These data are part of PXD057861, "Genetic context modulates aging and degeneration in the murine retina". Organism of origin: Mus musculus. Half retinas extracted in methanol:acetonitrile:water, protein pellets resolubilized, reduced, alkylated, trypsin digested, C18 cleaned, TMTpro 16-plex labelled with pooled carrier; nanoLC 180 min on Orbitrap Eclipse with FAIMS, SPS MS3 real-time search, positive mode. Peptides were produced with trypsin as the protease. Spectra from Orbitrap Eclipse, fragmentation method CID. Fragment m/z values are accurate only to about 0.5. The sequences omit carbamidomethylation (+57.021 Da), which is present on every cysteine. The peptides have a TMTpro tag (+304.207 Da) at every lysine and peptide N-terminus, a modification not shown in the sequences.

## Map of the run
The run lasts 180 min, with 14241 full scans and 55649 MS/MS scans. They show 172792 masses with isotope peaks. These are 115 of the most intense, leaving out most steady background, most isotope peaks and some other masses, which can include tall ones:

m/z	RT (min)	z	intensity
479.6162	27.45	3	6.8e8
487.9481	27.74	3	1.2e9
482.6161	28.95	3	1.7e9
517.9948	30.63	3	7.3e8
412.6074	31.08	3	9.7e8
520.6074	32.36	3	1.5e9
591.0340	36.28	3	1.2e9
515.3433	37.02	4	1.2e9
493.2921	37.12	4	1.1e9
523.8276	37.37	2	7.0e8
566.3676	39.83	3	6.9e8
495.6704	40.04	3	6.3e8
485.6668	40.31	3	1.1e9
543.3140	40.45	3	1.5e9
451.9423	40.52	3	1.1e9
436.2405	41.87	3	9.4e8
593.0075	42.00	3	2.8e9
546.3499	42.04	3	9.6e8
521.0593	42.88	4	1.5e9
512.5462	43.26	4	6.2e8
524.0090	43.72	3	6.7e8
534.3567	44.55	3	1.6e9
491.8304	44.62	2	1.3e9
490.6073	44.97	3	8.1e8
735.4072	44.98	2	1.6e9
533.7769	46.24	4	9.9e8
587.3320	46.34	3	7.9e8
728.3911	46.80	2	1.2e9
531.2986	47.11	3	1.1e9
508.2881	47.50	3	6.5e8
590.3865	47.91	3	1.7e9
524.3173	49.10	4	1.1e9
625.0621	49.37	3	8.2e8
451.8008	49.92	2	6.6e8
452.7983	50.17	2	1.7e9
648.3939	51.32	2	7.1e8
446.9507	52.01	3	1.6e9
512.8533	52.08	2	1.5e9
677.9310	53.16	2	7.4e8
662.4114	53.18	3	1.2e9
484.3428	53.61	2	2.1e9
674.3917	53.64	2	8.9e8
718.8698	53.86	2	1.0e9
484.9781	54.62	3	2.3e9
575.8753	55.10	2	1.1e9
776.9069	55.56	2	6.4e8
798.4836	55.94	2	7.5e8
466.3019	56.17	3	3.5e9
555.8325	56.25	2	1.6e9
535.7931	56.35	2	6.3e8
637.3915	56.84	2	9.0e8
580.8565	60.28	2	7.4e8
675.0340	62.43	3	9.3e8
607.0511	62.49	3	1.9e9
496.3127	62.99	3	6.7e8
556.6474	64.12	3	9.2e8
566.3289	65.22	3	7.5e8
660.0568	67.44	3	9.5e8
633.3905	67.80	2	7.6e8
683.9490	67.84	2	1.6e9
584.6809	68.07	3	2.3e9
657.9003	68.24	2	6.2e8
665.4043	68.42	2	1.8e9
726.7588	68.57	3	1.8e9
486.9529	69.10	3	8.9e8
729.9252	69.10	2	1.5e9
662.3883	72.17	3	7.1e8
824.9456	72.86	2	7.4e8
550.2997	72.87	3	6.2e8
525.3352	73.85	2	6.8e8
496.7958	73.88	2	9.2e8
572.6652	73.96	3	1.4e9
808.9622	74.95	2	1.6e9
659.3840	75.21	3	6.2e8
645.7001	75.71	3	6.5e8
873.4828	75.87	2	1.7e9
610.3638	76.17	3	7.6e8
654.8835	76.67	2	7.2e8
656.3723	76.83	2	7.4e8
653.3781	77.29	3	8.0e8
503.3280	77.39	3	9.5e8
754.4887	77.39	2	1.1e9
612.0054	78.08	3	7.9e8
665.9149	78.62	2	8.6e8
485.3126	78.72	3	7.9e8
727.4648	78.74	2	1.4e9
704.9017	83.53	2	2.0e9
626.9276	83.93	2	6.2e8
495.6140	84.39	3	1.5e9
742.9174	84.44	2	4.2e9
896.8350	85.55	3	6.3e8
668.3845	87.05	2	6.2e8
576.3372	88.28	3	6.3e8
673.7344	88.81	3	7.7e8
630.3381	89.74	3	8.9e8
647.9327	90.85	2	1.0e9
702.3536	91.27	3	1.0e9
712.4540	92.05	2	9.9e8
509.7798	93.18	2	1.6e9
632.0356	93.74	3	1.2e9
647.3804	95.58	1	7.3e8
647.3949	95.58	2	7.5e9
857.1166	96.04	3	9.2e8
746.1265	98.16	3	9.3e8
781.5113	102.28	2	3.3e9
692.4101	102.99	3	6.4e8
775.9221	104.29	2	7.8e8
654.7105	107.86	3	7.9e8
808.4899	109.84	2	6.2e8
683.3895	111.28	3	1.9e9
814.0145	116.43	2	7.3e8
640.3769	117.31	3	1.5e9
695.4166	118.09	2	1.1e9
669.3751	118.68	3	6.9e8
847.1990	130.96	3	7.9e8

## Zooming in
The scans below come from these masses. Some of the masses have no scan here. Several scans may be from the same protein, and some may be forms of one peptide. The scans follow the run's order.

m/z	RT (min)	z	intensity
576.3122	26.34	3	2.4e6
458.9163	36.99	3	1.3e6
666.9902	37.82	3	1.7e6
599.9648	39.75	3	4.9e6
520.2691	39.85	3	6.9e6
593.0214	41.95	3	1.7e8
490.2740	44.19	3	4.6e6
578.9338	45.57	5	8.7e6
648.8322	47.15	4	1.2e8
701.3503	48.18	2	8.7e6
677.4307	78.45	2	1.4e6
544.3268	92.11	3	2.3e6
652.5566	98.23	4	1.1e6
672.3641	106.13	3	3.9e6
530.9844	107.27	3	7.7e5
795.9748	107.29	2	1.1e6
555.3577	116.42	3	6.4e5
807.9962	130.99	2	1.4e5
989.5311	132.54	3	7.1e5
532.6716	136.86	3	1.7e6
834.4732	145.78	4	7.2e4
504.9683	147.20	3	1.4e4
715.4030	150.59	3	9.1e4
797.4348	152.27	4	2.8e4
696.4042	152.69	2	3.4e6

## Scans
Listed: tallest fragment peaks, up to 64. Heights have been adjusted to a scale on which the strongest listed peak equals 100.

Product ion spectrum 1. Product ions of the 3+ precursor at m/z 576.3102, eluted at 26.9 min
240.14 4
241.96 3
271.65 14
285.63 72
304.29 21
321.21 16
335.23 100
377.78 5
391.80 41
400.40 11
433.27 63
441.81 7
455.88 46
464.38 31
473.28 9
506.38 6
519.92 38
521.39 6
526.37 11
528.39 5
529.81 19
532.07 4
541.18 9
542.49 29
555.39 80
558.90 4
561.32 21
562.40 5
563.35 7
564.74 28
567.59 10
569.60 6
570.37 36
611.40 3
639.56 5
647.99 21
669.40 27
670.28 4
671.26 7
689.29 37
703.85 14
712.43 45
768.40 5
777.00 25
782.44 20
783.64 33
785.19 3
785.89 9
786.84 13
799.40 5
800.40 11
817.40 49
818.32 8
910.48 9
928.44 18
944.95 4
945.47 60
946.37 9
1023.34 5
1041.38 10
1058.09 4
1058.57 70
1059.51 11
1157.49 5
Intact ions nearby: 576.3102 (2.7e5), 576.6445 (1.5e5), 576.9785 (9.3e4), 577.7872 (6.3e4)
Proposed peptide: QHVLQQQQEER, 99%
Fragment matches:
y2 +ER	304.29
y4 +QE	561.32
y5 +Q	689.29
y6 +Q	817.40
y7 +Q	945.47
y7++	473.28
y8 +L	1058.57
y8++	529.81
y9 +V	1157.49
b2 +QH	570.37
b2++	285.63
b3 +V	669.40
b3++	335.23
b4 +L	782.44
b4++	391.80
b5 +Q	910.48
b5++	455.88
b6++ +Q	519.92
b9++ +QQE	712.43
b10++ +E	777.00
y6-H2O	799.40
y6-NH3	800.40
y6-H2O++	400.40
y7-NH3	928.44
y3 or b1	433.27
y10++ or b8++	647.99
b9-NH3++ or b9-H2O++	703.85
y4 isotope	562.40
b3 isotope	670.28
y6 isotope	818.32
y7 isotope	946.37
y8 isotope	1059.51

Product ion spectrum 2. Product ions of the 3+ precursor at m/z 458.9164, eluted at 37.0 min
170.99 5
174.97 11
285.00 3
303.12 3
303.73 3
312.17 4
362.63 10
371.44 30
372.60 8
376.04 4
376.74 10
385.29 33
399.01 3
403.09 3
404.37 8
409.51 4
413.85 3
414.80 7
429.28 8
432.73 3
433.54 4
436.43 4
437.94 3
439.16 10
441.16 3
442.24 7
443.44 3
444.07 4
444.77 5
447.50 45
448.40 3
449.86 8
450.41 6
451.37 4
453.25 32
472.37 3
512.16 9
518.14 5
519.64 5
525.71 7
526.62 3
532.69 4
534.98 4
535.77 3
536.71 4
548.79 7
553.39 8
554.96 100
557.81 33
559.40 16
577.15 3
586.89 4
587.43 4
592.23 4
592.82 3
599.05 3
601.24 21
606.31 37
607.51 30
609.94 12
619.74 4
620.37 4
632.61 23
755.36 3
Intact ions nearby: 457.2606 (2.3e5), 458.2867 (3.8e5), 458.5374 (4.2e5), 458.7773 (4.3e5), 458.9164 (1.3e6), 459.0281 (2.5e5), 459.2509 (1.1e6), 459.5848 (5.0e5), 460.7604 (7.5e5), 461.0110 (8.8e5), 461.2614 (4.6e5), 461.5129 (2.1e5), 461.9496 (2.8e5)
Proposed peptide: VNNHFFHR, 98%
Fragment matches:
y1 +R	174.97
y2 +H	312.17
y4 +FF	606.31
b1 +V	404.37
b3 +NN	632.61
b4++ +H	385.29
b7++ +FFH	601.24
p-H2O+++	453.25

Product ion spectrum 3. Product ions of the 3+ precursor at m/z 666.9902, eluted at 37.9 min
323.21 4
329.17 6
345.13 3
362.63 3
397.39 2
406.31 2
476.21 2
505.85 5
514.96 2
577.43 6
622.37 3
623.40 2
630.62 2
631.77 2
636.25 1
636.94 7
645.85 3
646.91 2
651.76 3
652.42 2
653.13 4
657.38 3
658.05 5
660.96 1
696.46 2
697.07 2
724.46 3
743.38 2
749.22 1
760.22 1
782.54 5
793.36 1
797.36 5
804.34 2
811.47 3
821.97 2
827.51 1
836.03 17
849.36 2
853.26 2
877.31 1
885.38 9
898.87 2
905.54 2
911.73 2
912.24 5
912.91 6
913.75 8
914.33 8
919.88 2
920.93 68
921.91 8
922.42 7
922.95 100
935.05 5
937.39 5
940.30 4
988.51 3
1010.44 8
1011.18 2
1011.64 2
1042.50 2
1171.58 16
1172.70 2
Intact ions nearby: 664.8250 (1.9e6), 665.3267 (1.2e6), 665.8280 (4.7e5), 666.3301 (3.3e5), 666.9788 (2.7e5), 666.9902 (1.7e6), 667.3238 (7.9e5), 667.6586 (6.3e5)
Proposed peptide: TGNFSCASACGPRPGR, 99%
Fragment matches:
y3 +PGR	329.17
y15++	797.36
b1 +T	406.31
b3 +GN	577.43
b4 +F	724.46
b5 +S	811.47
b7 +CA	1042.50
b13++	836.03
b15++ +PG	912.91
y6-NH3	622.37
y10-H2O	1010.44
y11-NH3	1171.58
y11-NH3 isotope	1172.70

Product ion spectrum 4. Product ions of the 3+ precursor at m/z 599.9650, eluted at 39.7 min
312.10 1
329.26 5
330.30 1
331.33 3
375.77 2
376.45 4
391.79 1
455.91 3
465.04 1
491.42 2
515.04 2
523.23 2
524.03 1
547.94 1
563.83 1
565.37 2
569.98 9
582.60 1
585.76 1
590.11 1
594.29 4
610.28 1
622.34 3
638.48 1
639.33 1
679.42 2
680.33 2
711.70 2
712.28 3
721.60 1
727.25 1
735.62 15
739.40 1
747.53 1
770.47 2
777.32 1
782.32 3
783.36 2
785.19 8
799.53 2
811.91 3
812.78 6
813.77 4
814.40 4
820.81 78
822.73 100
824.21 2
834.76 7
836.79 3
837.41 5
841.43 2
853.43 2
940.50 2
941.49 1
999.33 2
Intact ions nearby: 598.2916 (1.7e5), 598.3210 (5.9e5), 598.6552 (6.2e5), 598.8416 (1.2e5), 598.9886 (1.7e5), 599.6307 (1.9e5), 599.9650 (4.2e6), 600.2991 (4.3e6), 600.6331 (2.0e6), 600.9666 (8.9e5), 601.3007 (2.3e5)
Proposed peptide: AFSCASACGPRPGR, 99%
Fragment matches:
y3 +PGR	329.26
y7	799.53
b1 +A	376.45
b11++	735.62
b13++ +PG	812.78
y5-NH3	565.37
y6-NH3	622.34
p-H2O+++	594.29

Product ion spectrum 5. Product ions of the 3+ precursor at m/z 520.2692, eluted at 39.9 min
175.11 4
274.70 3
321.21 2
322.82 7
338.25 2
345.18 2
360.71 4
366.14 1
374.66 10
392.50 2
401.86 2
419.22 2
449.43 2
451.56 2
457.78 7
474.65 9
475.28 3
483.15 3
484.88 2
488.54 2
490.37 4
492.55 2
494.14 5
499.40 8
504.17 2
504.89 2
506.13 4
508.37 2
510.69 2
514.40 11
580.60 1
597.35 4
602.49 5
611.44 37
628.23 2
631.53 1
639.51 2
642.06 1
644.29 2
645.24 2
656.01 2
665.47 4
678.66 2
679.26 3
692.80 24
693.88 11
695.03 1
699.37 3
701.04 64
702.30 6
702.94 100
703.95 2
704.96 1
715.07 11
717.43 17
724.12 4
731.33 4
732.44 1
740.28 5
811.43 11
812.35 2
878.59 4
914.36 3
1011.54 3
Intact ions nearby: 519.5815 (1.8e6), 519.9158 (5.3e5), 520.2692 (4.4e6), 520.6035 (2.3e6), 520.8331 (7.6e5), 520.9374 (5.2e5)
Proposed peptide: SRAEAESWYR, 99%
Fragment matches:
y1 +R	175.11
y5	740.28
y6 +A	811.43
y8 +AE	1011.54
b2++ +SR	274.70
b4++ +AE	374.66
b6++ +AE	474.65
b9++ +SWY	692.80
y2-NH3	321.21
b4-NH3	731.33
y4 or b8++	611.44
p-H2O+++	514.40
b4-NH3 isotope	732.44
y6 isotope	812.35

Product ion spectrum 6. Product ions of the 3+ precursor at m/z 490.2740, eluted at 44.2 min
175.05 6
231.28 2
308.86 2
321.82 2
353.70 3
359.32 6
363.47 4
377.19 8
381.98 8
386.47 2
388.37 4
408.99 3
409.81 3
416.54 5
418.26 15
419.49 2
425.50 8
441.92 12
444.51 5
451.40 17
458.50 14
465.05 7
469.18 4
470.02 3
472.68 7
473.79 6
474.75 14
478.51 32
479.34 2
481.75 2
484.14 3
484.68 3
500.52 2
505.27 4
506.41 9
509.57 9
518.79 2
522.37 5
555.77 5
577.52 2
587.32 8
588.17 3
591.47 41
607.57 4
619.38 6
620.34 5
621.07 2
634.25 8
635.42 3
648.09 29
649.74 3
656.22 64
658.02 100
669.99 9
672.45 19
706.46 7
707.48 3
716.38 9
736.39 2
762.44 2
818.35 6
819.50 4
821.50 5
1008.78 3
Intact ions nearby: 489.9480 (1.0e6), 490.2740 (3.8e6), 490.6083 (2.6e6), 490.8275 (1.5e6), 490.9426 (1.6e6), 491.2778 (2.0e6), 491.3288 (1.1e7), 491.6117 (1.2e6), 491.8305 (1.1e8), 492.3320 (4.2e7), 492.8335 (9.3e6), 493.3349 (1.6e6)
Proposed peptide: RYEEEVALR, 99%
Fragment matches:
y1 +R	175.05
y3 +AL	359.32
y4 +V	458.50
y5 +E	587.32
y6 +E	716.38
b3++ +RYE	377.19
b4++ +E	441.92
b5++ +E	506.41
b6++ +V	555.77
b7++ +A	591.47
b8++ +L	648.09
b3-NH3	736.39
y5 isotope	588.17

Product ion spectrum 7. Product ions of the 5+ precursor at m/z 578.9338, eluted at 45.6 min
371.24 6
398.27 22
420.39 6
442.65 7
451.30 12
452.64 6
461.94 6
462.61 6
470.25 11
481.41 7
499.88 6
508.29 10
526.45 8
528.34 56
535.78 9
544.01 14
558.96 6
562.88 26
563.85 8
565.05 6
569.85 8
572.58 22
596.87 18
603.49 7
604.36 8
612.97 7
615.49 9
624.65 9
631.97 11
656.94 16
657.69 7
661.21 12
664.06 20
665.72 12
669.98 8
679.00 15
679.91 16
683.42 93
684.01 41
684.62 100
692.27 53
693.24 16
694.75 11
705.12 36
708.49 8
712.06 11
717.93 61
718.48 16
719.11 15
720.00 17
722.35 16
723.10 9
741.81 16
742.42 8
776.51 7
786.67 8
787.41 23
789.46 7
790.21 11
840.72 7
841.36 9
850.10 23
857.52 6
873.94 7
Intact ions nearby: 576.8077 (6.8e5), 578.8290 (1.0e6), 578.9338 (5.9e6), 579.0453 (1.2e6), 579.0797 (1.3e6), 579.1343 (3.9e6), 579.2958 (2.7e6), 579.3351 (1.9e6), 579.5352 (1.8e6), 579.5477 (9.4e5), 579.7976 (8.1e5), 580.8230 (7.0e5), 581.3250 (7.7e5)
Proposed peptide: DKYEPAAVSEHGDKK, 99%
Fragment matches:
y1 +K	451.30
y4++ +GDK	528.34
y7++ +SEH	705.12
y9++ +AV	790.21
y11++ +PA	873.94
b1 +D	420.39
b3++ +KY	508.29
b6++ +EPA	656.94
b7++ +A	692.27
b10++ +VSE	850.10
b7-H2O++	683.42

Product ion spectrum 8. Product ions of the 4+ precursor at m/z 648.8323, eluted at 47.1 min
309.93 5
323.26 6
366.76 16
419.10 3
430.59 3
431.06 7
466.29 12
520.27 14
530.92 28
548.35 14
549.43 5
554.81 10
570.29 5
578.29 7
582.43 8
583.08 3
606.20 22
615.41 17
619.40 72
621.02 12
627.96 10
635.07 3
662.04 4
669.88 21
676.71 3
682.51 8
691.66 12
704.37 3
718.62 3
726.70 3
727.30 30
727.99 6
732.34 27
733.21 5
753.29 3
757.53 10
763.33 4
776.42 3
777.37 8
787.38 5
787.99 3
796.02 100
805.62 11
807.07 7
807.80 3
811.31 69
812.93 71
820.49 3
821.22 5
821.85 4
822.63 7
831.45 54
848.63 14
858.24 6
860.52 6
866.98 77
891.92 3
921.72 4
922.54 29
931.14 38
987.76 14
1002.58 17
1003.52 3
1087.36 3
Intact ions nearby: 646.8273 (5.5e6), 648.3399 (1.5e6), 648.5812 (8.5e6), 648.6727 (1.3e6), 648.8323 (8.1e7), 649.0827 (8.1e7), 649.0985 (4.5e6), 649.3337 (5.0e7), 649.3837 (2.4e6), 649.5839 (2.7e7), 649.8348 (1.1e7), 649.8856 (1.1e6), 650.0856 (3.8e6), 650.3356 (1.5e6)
Proposed peptide: ENPSSCTLSSSSKVTEDR, 55%; alternatively something unlisted, 45%
Fragment matches:
y3 +EDR	419.10
y4 +T	520.27
y5 +V	619.40
y14++	931.14
y14+++	621.02
b2 +EN	548.35
b4 +PS	732.34
b4++	366.76
b11++	727.99
b13++ +SK	987.76
b2 isotope	549.43
b4 isotope	733.21

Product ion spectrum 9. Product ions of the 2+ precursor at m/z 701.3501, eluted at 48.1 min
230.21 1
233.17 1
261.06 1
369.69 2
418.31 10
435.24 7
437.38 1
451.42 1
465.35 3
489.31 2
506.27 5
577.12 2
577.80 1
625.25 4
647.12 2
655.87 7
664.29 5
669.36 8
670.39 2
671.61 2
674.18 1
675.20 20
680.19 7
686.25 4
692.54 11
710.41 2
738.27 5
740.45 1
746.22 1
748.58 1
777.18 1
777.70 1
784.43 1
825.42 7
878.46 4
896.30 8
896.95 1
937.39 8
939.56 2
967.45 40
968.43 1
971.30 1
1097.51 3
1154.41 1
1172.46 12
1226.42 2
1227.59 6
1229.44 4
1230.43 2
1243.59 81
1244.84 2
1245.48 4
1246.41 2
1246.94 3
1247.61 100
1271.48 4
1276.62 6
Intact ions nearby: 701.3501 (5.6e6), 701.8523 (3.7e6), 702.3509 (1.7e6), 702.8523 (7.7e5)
Proposed peptide: CCISAAPYR, 99%
Fragment matches:
y3 +PYR	435.24
y4 +A	506.27
y6 +SA	664.29
y8 +CI	937.39
b1 +C	465.35
b2 +C	625.25
b3 +I	738.27
b4 +S	825.42
b5 +A	896.30
b6 +A	967.45
b8 +PY	1227.59
y3-NH3	418.31
y4-NH3	489.31
b5-H2O	878.46
p-H2O++	692.54
b6 isotope	968.43

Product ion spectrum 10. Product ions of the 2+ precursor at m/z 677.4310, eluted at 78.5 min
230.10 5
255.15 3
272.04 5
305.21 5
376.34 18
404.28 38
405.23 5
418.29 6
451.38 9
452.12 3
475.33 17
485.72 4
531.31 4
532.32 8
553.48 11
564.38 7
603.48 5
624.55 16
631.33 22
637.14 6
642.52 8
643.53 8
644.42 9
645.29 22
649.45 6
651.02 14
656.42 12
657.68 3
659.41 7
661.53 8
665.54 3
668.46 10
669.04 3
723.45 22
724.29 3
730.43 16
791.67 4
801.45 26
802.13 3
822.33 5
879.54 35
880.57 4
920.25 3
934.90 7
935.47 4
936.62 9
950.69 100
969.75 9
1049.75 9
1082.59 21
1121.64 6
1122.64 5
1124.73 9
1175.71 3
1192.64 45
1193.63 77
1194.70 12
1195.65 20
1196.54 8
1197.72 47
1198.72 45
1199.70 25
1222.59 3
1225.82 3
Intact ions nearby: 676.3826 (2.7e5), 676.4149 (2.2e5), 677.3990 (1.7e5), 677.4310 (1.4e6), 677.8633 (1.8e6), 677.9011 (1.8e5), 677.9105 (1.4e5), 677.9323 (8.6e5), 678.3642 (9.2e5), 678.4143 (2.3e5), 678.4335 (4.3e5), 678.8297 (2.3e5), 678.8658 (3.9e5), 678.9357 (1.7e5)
Proposed peptide: VAGVVAPALPR, 99%
Fragment matches:
y2 +PR	272.04
y5 +PAL	553.48
y6 +A	624.55
y7 +V	723.45
y9 +GV	879.54
y10 +A	950.69
b1 +V	404.28
b2 +A	475.33
b3 +G	532.32
b4 +V	631.33
b5 +V	730.43
b6 +A	801.45
b8 +PA	969.75
b9 +L	1082.59
y2-NH3	255.15
a1	376.34
a4	603.48
p-H2O++	668.46
b1 isotope	405.23
y7 isotope	724.29

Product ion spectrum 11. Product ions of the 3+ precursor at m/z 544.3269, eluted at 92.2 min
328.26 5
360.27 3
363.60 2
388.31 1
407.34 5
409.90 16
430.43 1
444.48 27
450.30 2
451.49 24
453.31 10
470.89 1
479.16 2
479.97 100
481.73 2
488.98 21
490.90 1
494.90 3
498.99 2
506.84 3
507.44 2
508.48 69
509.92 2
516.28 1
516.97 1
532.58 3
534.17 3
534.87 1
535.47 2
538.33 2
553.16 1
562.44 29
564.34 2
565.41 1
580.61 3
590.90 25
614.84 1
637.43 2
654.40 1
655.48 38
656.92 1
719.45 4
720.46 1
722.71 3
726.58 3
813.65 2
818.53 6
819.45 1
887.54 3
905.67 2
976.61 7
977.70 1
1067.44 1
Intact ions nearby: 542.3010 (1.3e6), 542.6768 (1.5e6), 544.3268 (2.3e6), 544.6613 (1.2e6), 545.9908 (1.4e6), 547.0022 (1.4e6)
Proposed peptide: LTEAVSAFGK, 99%
Fragment matches:
y1 +K	451.49
y2 +G	508.48
y3 +F	655.48
y3++	328.26
y4 +A	726.58
y5++ +S	407.34
b4	719.45
b5 +V	818.53
b5++	409.90
b6 +S	905.67
b6++	453.31
b7 +A	976.61
b7++	488.98
b8++ +F	562.44
b9++ +G	590.90
y3-H2O	637.43
b6-H2O	887.54
b6-H2O++	444.48
b7-H2O++	479.97
b4 isotope	720.46
b5 isotope	819.45
b7 isotope	977.70

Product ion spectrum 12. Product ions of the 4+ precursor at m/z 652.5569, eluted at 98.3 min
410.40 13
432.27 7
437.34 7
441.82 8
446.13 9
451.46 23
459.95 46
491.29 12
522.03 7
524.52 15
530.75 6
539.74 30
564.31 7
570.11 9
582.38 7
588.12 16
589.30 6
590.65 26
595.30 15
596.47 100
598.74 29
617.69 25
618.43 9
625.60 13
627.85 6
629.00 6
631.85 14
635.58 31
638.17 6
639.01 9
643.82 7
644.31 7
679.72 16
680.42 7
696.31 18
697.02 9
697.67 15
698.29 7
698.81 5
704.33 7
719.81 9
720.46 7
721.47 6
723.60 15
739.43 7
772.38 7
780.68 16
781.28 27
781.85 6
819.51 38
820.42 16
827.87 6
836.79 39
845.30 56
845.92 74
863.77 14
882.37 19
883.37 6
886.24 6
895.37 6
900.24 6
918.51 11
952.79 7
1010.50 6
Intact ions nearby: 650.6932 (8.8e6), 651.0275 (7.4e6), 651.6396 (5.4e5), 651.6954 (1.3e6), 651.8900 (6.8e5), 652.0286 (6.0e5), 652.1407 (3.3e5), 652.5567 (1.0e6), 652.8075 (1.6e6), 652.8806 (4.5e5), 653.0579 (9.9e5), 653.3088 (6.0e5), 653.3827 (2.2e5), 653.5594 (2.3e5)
Proposed peptide: WVNDVEDSYGQQWTYEQR, 99%
Fragment matches:
y3 +EQR	432.27
y4 +Y	595.30
y5 +T	696.31
y6 +W	882.37
y6++	441.82
y7 +Q	1010.50
y9++ +GQ	598.74
y10++ +Y	679.72
y11++ +S	723.60
y12++ +D	781.28
y13++ +E	845.30
b1 +W	491.29
b3 +VN	704.33
b4 +D	819.51
b5 +V	918.51
b5++	459.95
b12++	863.77
b4 isotope	820.42
y6 isotope	883.37

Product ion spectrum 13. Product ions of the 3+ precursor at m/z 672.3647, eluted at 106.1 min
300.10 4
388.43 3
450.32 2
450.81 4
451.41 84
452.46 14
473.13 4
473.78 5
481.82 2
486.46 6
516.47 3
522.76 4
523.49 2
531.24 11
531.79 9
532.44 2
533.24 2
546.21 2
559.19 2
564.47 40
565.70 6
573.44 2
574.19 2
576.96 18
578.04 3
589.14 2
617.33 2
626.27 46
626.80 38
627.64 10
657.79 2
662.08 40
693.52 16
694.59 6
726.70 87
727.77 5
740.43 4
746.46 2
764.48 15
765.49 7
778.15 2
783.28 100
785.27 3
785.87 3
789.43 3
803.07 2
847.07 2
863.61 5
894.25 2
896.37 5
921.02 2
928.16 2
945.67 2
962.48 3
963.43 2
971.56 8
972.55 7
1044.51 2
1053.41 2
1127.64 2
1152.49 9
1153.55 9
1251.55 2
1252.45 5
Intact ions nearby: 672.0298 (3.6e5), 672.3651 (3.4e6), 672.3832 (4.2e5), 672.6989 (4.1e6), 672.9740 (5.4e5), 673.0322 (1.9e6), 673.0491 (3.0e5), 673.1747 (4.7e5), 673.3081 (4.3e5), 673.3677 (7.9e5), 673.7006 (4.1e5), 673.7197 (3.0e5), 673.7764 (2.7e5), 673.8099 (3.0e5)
Proposed peptide: DLNMDCVVAEIK, 99%
Fragment matches:
y1 +K	451.41
y2 +I	564.47
y3 +E	693.52
y4 +A	764.48
y5 +V	863.61
b6	1053.41
b7 +V	1152.49
b7++	576.96
b8 +V	1251.55
b8++	626.27
b9++ +A	662.08
b10++ +E	726.70
b11++ +I	783.28
y4-H2O	746.46
y11-H2O++	789.43
b8-H2O++	617.33
y1 isotope	452.46
y3 isotope	694.59
y4 isotope	765.49

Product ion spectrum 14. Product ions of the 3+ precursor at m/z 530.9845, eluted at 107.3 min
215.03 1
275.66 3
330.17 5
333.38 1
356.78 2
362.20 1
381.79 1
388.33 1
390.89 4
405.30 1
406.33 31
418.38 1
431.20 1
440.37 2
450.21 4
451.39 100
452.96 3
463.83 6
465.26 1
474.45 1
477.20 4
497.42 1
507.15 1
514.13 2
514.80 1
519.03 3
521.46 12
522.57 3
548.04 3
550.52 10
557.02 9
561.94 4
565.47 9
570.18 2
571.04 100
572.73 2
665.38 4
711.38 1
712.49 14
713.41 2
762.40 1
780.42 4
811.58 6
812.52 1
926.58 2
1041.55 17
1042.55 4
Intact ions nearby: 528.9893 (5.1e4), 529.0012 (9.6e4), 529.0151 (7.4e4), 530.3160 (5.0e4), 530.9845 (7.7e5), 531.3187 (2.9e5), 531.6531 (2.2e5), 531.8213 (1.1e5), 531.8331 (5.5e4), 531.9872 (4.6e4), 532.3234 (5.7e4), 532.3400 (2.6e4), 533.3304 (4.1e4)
Proposed peptide: IFFAEEVK, 98%
Fragment matches:
y1 +K	451.39
y2 +V	550.52
y2++	275.66
y5++ +AEE	440.37
y6++ +F	514.13
b1 +I	418.38
b2 +F	565.47
b3 +F	712.49
b6 +AEE	1041.55
b6++	521.46
b7++ +V	571.04
b7-H2O++	561.94
b3 isotope	713.41
b6 isotope	1042.55

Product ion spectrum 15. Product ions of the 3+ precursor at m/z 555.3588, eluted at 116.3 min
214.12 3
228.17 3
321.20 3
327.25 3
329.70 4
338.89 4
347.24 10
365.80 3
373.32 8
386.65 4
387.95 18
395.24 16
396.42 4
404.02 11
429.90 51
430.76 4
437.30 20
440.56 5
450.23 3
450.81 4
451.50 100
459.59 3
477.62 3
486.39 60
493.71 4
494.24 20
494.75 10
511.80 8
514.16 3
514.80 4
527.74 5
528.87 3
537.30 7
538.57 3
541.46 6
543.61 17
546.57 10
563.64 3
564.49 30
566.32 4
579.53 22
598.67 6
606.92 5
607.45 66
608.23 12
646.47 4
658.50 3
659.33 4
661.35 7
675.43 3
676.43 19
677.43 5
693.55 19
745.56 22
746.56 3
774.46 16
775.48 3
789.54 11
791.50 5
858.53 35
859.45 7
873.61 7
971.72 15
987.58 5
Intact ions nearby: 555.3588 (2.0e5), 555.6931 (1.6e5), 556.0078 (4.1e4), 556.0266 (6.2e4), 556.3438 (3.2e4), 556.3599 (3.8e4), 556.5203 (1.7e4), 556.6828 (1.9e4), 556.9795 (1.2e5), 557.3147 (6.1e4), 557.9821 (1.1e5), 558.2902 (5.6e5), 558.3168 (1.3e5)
Proposed peptide: VLEVLLNQK, 99%
Fragment matches:
y1 +K	451.50
y2 +Q	579.53
y3 +N	693.55
y3++	347.24
y4++ +L	404.02
b3 +VLE	646.47
b4 +V	745.56
b4++	373.32
b5 +L	858.53
b5++	429.90
b6 +L	971.72
b6++	486.39
b7++ +N	543.61
b8++ +Q	607.45
y3-H2O	675.43
y3-NH3	676.43
y4-NH3	789.54
y3-NH3 isotope	677.43
b4 isotope	746.56
b5 isotope	859.45

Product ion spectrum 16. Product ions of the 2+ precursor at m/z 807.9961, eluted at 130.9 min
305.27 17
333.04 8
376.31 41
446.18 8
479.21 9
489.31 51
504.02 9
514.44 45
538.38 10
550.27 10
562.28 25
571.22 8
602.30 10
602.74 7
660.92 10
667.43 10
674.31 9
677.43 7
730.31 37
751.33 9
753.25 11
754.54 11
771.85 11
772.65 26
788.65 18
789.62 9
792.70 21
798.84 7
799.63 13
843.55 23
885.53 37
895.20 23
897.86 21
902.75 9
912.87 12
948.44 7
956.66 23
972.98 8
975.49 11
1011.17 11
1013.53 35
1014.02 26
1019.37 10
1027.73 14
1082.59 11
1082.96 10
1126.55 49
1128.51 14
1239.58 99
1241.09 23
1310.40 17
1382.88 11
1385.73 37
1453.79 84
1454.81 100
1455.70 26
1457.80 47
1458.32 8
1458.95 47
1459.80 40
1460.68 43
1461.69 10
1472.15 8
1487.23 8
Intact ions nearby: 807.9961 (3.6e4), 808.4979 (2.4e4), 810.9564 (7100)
Proposed peptide: ALIQILAAAAAER, 99%
Fragment matches:
y4	446.18
y8	772.65
y9 +I	885.53
y10 +Q	1013.53
y11 +I	1126.55
y12 +L	1239.58
b1 +A	376.31
b2 +L	489.31
b3 +I	602.30
b4 +Q	730.31
b5 +I	843.55
b6 +L	956.66
b7 +A	1027.73
y6-NH3	571.22
p-H2O++	798.84

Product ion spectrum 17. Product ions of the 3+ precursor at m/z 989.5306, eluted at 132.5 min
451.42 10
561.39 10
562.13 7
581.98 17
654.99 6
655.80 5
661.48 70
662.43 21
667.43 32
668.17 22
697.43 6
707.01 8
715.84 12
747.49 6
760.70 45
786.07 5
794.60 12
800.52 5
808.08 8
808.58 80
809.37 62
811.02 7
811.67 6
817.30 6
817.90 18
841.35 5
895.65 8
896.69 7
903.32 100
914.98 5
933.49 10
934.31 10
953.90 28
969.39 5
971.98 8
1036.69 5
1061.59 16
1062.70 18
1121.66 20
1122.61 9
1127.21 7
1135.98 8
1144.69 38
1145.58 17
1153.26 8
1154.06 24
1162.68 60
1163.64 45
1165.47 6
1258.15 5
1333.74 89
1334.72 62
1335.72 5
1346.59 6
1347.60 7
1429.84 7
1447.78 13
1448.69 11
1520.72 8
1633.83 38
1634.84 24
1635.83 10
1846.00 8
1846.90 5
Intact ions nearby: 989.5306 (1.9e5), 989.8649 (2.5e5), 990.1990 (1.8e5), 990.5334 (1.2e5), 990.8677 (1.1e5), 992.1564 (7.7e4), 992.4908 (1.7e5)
Proposed peptide: LEVTWQTPSTWPDPESFPLK, 99%
Fragment matches:
y1 +K	451.42
y3 +PL	661.48
y4 +F	808.58
y5 +S	895.65
y7 +PE	1121.66
y7++	561.39
y9 +PD	1333.74
y9++	667.43
y10++ +W	760.70
y11++ +T	811.02
y13++ +PS	903.32
y14++ +T	953.90
b4	747.49
b5 +W	933.49
b6 +Q	1061.59
b7 +T	1162.68
b7++	581.98
b9 +PS	1346.59
b10 +T	1447.78
b11 +W	1633.83
b11++	817.90
b13 +PD	1846.00
b14++ +P	971.98
b15++ +E	1036.69
b17++ +SF	1154.06
b10-H2O	1429.84
b10-H2O++ or b10-NH3++	715.84
b17-H2O++ or b7-H2O	1144.69
y3 isotope	662.43
y7 isotope	1122.61
b7 isotope	1163.64
y9 isotope	1334.72
b10 isotope	1448.69
b11 isotope	1634.84
b13 isotope	1846.90

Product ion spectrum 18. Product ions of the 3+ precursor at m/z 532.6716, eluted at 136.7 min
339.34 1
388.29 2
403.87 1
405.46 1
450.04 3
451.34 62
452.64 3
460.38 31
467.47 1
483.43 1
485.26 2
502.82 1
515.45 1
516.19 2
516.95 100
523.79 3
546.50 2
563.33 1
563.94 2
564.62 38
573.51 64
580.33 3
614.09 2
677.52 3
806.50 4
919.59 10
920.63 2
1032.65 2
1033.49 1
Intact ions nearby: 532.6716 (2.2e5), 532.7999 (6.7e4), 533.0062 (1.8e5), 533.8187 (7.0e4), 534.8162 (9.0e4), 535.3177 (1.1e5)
Proposed peptide: SIWDLLLK, 85%; alternatively FLQPELIK, 10%
Fragment matches, taking the likeliest candidate:
y1 +K	451.34
y3 +LL	677.52
b4	806.50
b5 +L	919.59
b5++	460.38
b6 +L	1032.65
b6++	516.95
b7++ +L	573.51
b7-H2O++ or y2	564.62
b5 isotope	920.63
b6 isotope	1033.49

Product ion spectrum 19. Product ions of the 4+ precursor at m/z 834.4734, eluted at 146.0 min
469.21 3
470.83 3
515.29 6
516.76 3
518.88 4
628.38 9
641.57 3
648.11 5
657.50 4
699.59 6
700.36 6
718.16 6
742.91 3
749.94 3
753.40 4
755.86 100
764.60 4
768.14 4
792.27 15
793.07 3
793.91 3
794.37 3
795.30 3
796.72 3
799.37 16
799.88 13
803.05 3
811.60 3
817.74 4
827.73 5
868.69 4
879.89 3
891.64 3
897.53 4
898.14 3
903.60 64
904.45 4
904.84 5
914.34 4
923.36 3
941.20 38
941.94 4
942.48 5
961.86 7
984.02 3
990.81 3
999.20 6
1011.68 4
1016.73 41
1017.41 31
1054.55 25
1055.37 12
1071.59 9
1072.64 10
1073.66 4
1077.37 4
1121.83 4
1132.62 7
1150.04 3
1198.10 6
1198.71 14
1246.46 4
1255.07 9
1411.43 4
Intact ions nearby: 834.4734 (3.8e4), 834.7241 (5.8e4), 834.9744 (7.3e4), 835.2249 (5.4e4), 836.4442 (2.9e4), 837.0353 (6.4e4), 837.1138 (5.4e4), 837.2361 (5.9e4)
Proposed peptide: AEKPLFSSNPELDNLMIQAIQVLR, 90%
Fragment matches:
y4	515.29
y5 +I	628.38
y9	1071.59
b9++	792.27
b15++	1132.62
b16++ +M	1198.10
b17++ +I	1255.07
y9-NH3	1054.55
y9-NH3 isotope	1055.37

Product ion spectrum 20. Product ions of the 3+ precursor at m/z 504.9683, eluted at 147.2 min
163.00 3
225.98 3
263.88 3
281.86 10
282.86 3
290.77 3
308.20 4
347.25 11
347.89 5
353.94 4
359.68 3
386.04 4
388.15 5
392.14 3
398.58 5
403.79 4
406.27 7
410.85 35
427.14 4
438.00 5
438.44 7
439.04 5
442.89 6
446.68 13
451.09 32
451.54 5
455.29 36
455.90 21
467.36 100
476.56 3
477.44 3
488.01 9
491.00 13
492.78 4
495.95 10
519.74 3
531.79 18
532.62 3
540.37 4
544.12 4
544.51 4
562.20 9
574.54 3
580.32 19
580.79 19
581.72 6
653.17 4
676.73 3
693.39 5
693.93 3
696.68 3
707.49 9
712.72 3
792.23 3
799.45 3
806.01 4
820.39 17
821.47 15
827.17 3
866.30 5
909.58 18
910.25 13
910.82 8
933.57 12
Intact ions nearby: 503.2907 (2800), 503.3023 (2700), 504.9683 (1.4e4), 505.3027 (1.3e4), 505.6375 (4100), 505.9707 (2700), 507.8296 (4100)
Proposed peptide: TVWELEK, 25%; alternatively LWSELEK, 15%; alternatively ETERIEK, 10%; alternatively something unlisted, 50%
Fragment matches, taking the likeliest candidate:
y2 +EK	580.32
y3 +L	693.39
y3++	347.25
b1 +T	406.27
b4 +VWE	820.39
b4++	410.85
b5 +L	933.57
b5++	467.36
b6++ +E	531.79
y5-H2O++	495.95

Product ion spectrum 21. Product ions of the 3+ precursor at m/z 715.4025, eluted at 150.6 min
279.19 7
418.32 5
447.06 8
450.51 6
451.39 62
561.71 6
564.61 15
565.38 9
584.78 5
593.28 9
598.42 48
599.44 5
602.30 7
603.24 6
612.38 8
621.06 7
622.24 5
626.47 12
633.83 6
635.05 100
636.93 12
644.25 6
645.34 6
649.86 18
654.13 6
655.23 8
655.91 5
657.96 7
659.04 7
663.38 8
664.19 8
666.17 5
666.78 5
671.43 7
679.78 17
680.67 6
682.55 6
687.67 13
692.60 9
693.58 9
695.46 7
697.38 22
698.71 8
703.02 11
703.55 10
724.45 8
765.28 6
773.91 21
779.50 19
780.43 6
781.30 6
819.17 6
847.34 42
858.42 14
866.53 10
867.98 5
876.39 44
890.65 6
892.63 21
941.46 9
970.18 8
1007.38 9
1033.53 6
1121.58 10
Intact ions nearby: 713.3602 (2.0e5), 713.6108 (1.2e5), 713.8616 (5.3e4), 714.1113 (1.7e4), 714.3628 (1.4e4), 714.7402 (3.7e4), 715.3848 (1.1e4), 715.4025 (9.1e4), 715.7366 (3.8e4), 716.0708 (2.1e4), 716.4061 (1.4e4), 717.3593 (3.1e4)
Proposed peptide: FITLIDNFYDFK, 99%
Fragment matches:
y1 +K	451.39
y2 +F	598.42
y4 +YD	876.39
b4	779.50
b5 +I	892.63
b7 +DN	1121.58
b8++ +F	635.05
b10++ +YD	773.91
y3-H2O	695.46
y4-H2O	858.42
b11++ or y11++	847.34
y2 isotope	599.44
b4 isotope	780.43

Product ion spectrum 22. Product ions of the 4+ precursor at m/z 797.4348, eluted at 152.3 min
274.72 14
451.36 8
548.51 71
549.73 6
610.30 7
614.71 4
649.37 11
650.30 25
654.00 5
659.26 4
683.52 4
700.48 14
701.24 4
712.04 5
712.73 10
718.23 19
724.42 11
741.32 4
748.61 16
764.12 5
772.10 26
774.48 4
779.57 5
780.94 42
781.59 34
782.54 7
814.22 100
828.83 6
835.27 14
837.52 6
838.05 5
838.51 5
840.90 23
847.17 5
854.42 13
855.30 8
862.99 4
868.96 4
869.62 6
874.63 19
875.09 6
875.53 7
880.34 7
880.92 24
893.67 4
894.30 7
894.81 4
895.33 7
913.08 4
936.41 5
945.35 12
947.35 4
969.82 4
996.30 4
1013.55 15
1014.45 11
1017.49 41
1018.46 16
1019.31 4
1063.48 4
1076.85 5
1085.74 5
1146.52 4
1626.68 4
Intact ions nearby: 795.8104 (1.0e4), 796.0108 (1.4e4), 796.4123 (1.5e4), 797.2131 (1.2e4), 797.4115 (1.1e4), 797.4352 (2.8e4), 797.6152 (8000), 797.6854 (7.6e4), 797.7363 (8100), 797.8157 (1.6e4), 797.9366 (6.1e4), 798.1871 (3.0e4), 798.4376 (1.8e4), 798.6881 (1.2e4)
Proposed peptide: WSYLYPLATNIPNTGFFTFTPK, 90%
Fragment matches:
y1 +K	451.36
y2 +P	548.51
y2++	274.72
y3 +T	649.37
y11++	780.94
y12++ +I	837.52
y14++ +TN	945.35
y17++ +PLA	1085.74
b3 +WSY	741.32
b4 +L	854.42
b5 +Y	1017.49
b8++ +PLA	650.30
b9++ +T	700.48
b11++ +NI	814.22
y11-H2O++	772.10
b4 isotope	855.30
b5 isotope	1018.46

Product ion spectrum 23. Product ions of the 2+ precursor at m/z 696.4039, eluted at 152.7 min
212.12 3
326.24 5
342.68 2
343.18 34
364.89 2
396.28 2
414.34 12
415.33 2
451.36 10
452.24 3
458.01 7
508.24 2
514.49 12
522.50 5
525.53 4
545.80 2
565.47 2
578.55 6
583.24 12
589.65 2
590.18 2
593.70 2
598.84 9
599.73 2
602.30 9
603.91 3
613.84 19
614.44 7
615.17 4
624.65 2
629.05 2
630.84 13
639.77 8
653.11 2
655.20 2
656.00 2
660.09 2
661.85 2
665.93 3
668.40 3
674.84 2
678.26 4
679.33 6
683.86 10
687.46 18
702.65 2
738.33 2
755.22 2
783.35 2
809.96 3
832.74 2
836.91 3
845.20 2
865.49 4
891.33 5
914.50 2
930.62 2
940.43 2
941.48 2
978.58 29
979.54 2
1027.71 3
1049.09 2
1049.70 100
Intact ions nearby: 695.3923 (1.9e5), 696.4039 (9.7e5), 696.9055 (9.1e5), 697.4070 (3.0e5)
Proposed peptide: FLNWIAPNL, 99%
Fragment matches:
y3 +PNL	343.18
y4 +A	414.34
b2 +FL	565.47
b3 +N	679.33
b4 +W	865.49
b5 +I	978.58
b6 +A	1049.70
y3-NH3	326.24
p-H2O++	687.46
y4 isotope	415.33
b5 isotope	979.54

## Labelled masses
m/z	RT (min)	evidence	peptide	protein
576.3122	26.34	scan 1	QHVLQQQQEER	Bsn
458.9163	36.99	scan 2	VNNHFFHR	Pip4k2c
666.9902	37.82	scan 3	TGNFSCASACGPRPGR	a variant or close relative of Krt87
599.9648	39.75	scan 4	AFSCASACGPRPGR	Krt87 (or a close relative)
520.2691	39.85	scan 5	SRAEAESWYR	Krt87 (or a close relative)
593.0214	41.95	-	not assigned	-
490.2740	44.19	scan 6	RYEEEVALR	Krt87 (or a close relative)
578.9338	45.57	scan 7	DKYEPAAVSEHGDKK	Atp1a1
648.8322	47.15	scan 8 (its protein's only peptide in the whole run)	ENPSSCTLSSSSKVTEDR (uncertain)	Spata31f1e, if the peptide is right (rests on one peptide)
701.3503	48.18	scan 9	CCISAAPYR	Krt87 (or a close relative)
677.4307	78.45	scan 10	VAGVVAPALPR	Recql
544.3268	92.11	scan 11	LTEAVSAFGK	Bsn
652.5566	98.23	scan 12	WVNDVEDSYGQQWTYEQR	Atp1a1
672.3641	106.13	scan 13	DLNMDCVVAEIK	Krt87 (or a close relative)
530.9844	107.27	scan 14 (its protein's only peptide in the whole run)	IFFAEEVK	Mroh2b (rests on one peptide)
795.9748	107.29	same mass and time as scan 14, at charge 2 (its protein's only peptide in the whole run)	IFFAEEVK	Mroh2b (rests on one peptide)
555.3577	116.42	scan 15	VLEVLLNQK	Susd2
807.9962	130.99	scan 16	ALIQILAAAAAER	Parg
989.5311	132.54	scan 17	LEVTWQTPSTWPDPESFPLK	Cntfr
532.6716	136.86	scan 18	SIWDLLLK	Abca4 (or a close relative)
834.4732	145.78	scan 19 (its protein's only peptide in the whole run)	AEKPLFSSNPELDNLMIQAIQVLR	Meis1 (or a close relative) (rests on one peptide)
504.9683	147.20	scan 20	TVWELEK (only a guess)	-
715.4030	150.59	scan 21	FITLIDNFYDFK	Afg1l
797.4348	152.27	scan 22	WSYLYPLATNIPNTGFFTFTPK	Susd2
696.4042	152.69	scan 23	FLNWIAPNL	Slc25a20

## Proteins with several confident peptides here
- Scans 1 and 11: 2 peptides of Protein bassoon (Bsn, O88737). These scans cover residues 2432-2442 and 3927-3936 of its 3942 residues.
- Scans 3, 4, 5, 6, 9 and 13: 6 peptides of Keratin, type II cuticular 87 (Krt87, Q6IMF0) or of its close relatives.
- Scans 7 and 12: 2 peptides of Sodium/potassium-transporting ATPase subunit alpha-1 (Atp1a1, Q8VDN2). These scans cover residues 8-22 and 894-911 of its 1023 residues.
- Scans 15 and 22: 2 peptides of Sushi domain-containing protein 2 (Susd2, Q9DBX3). These scans cover residues 211-232 and 523-531 of its 820 residues.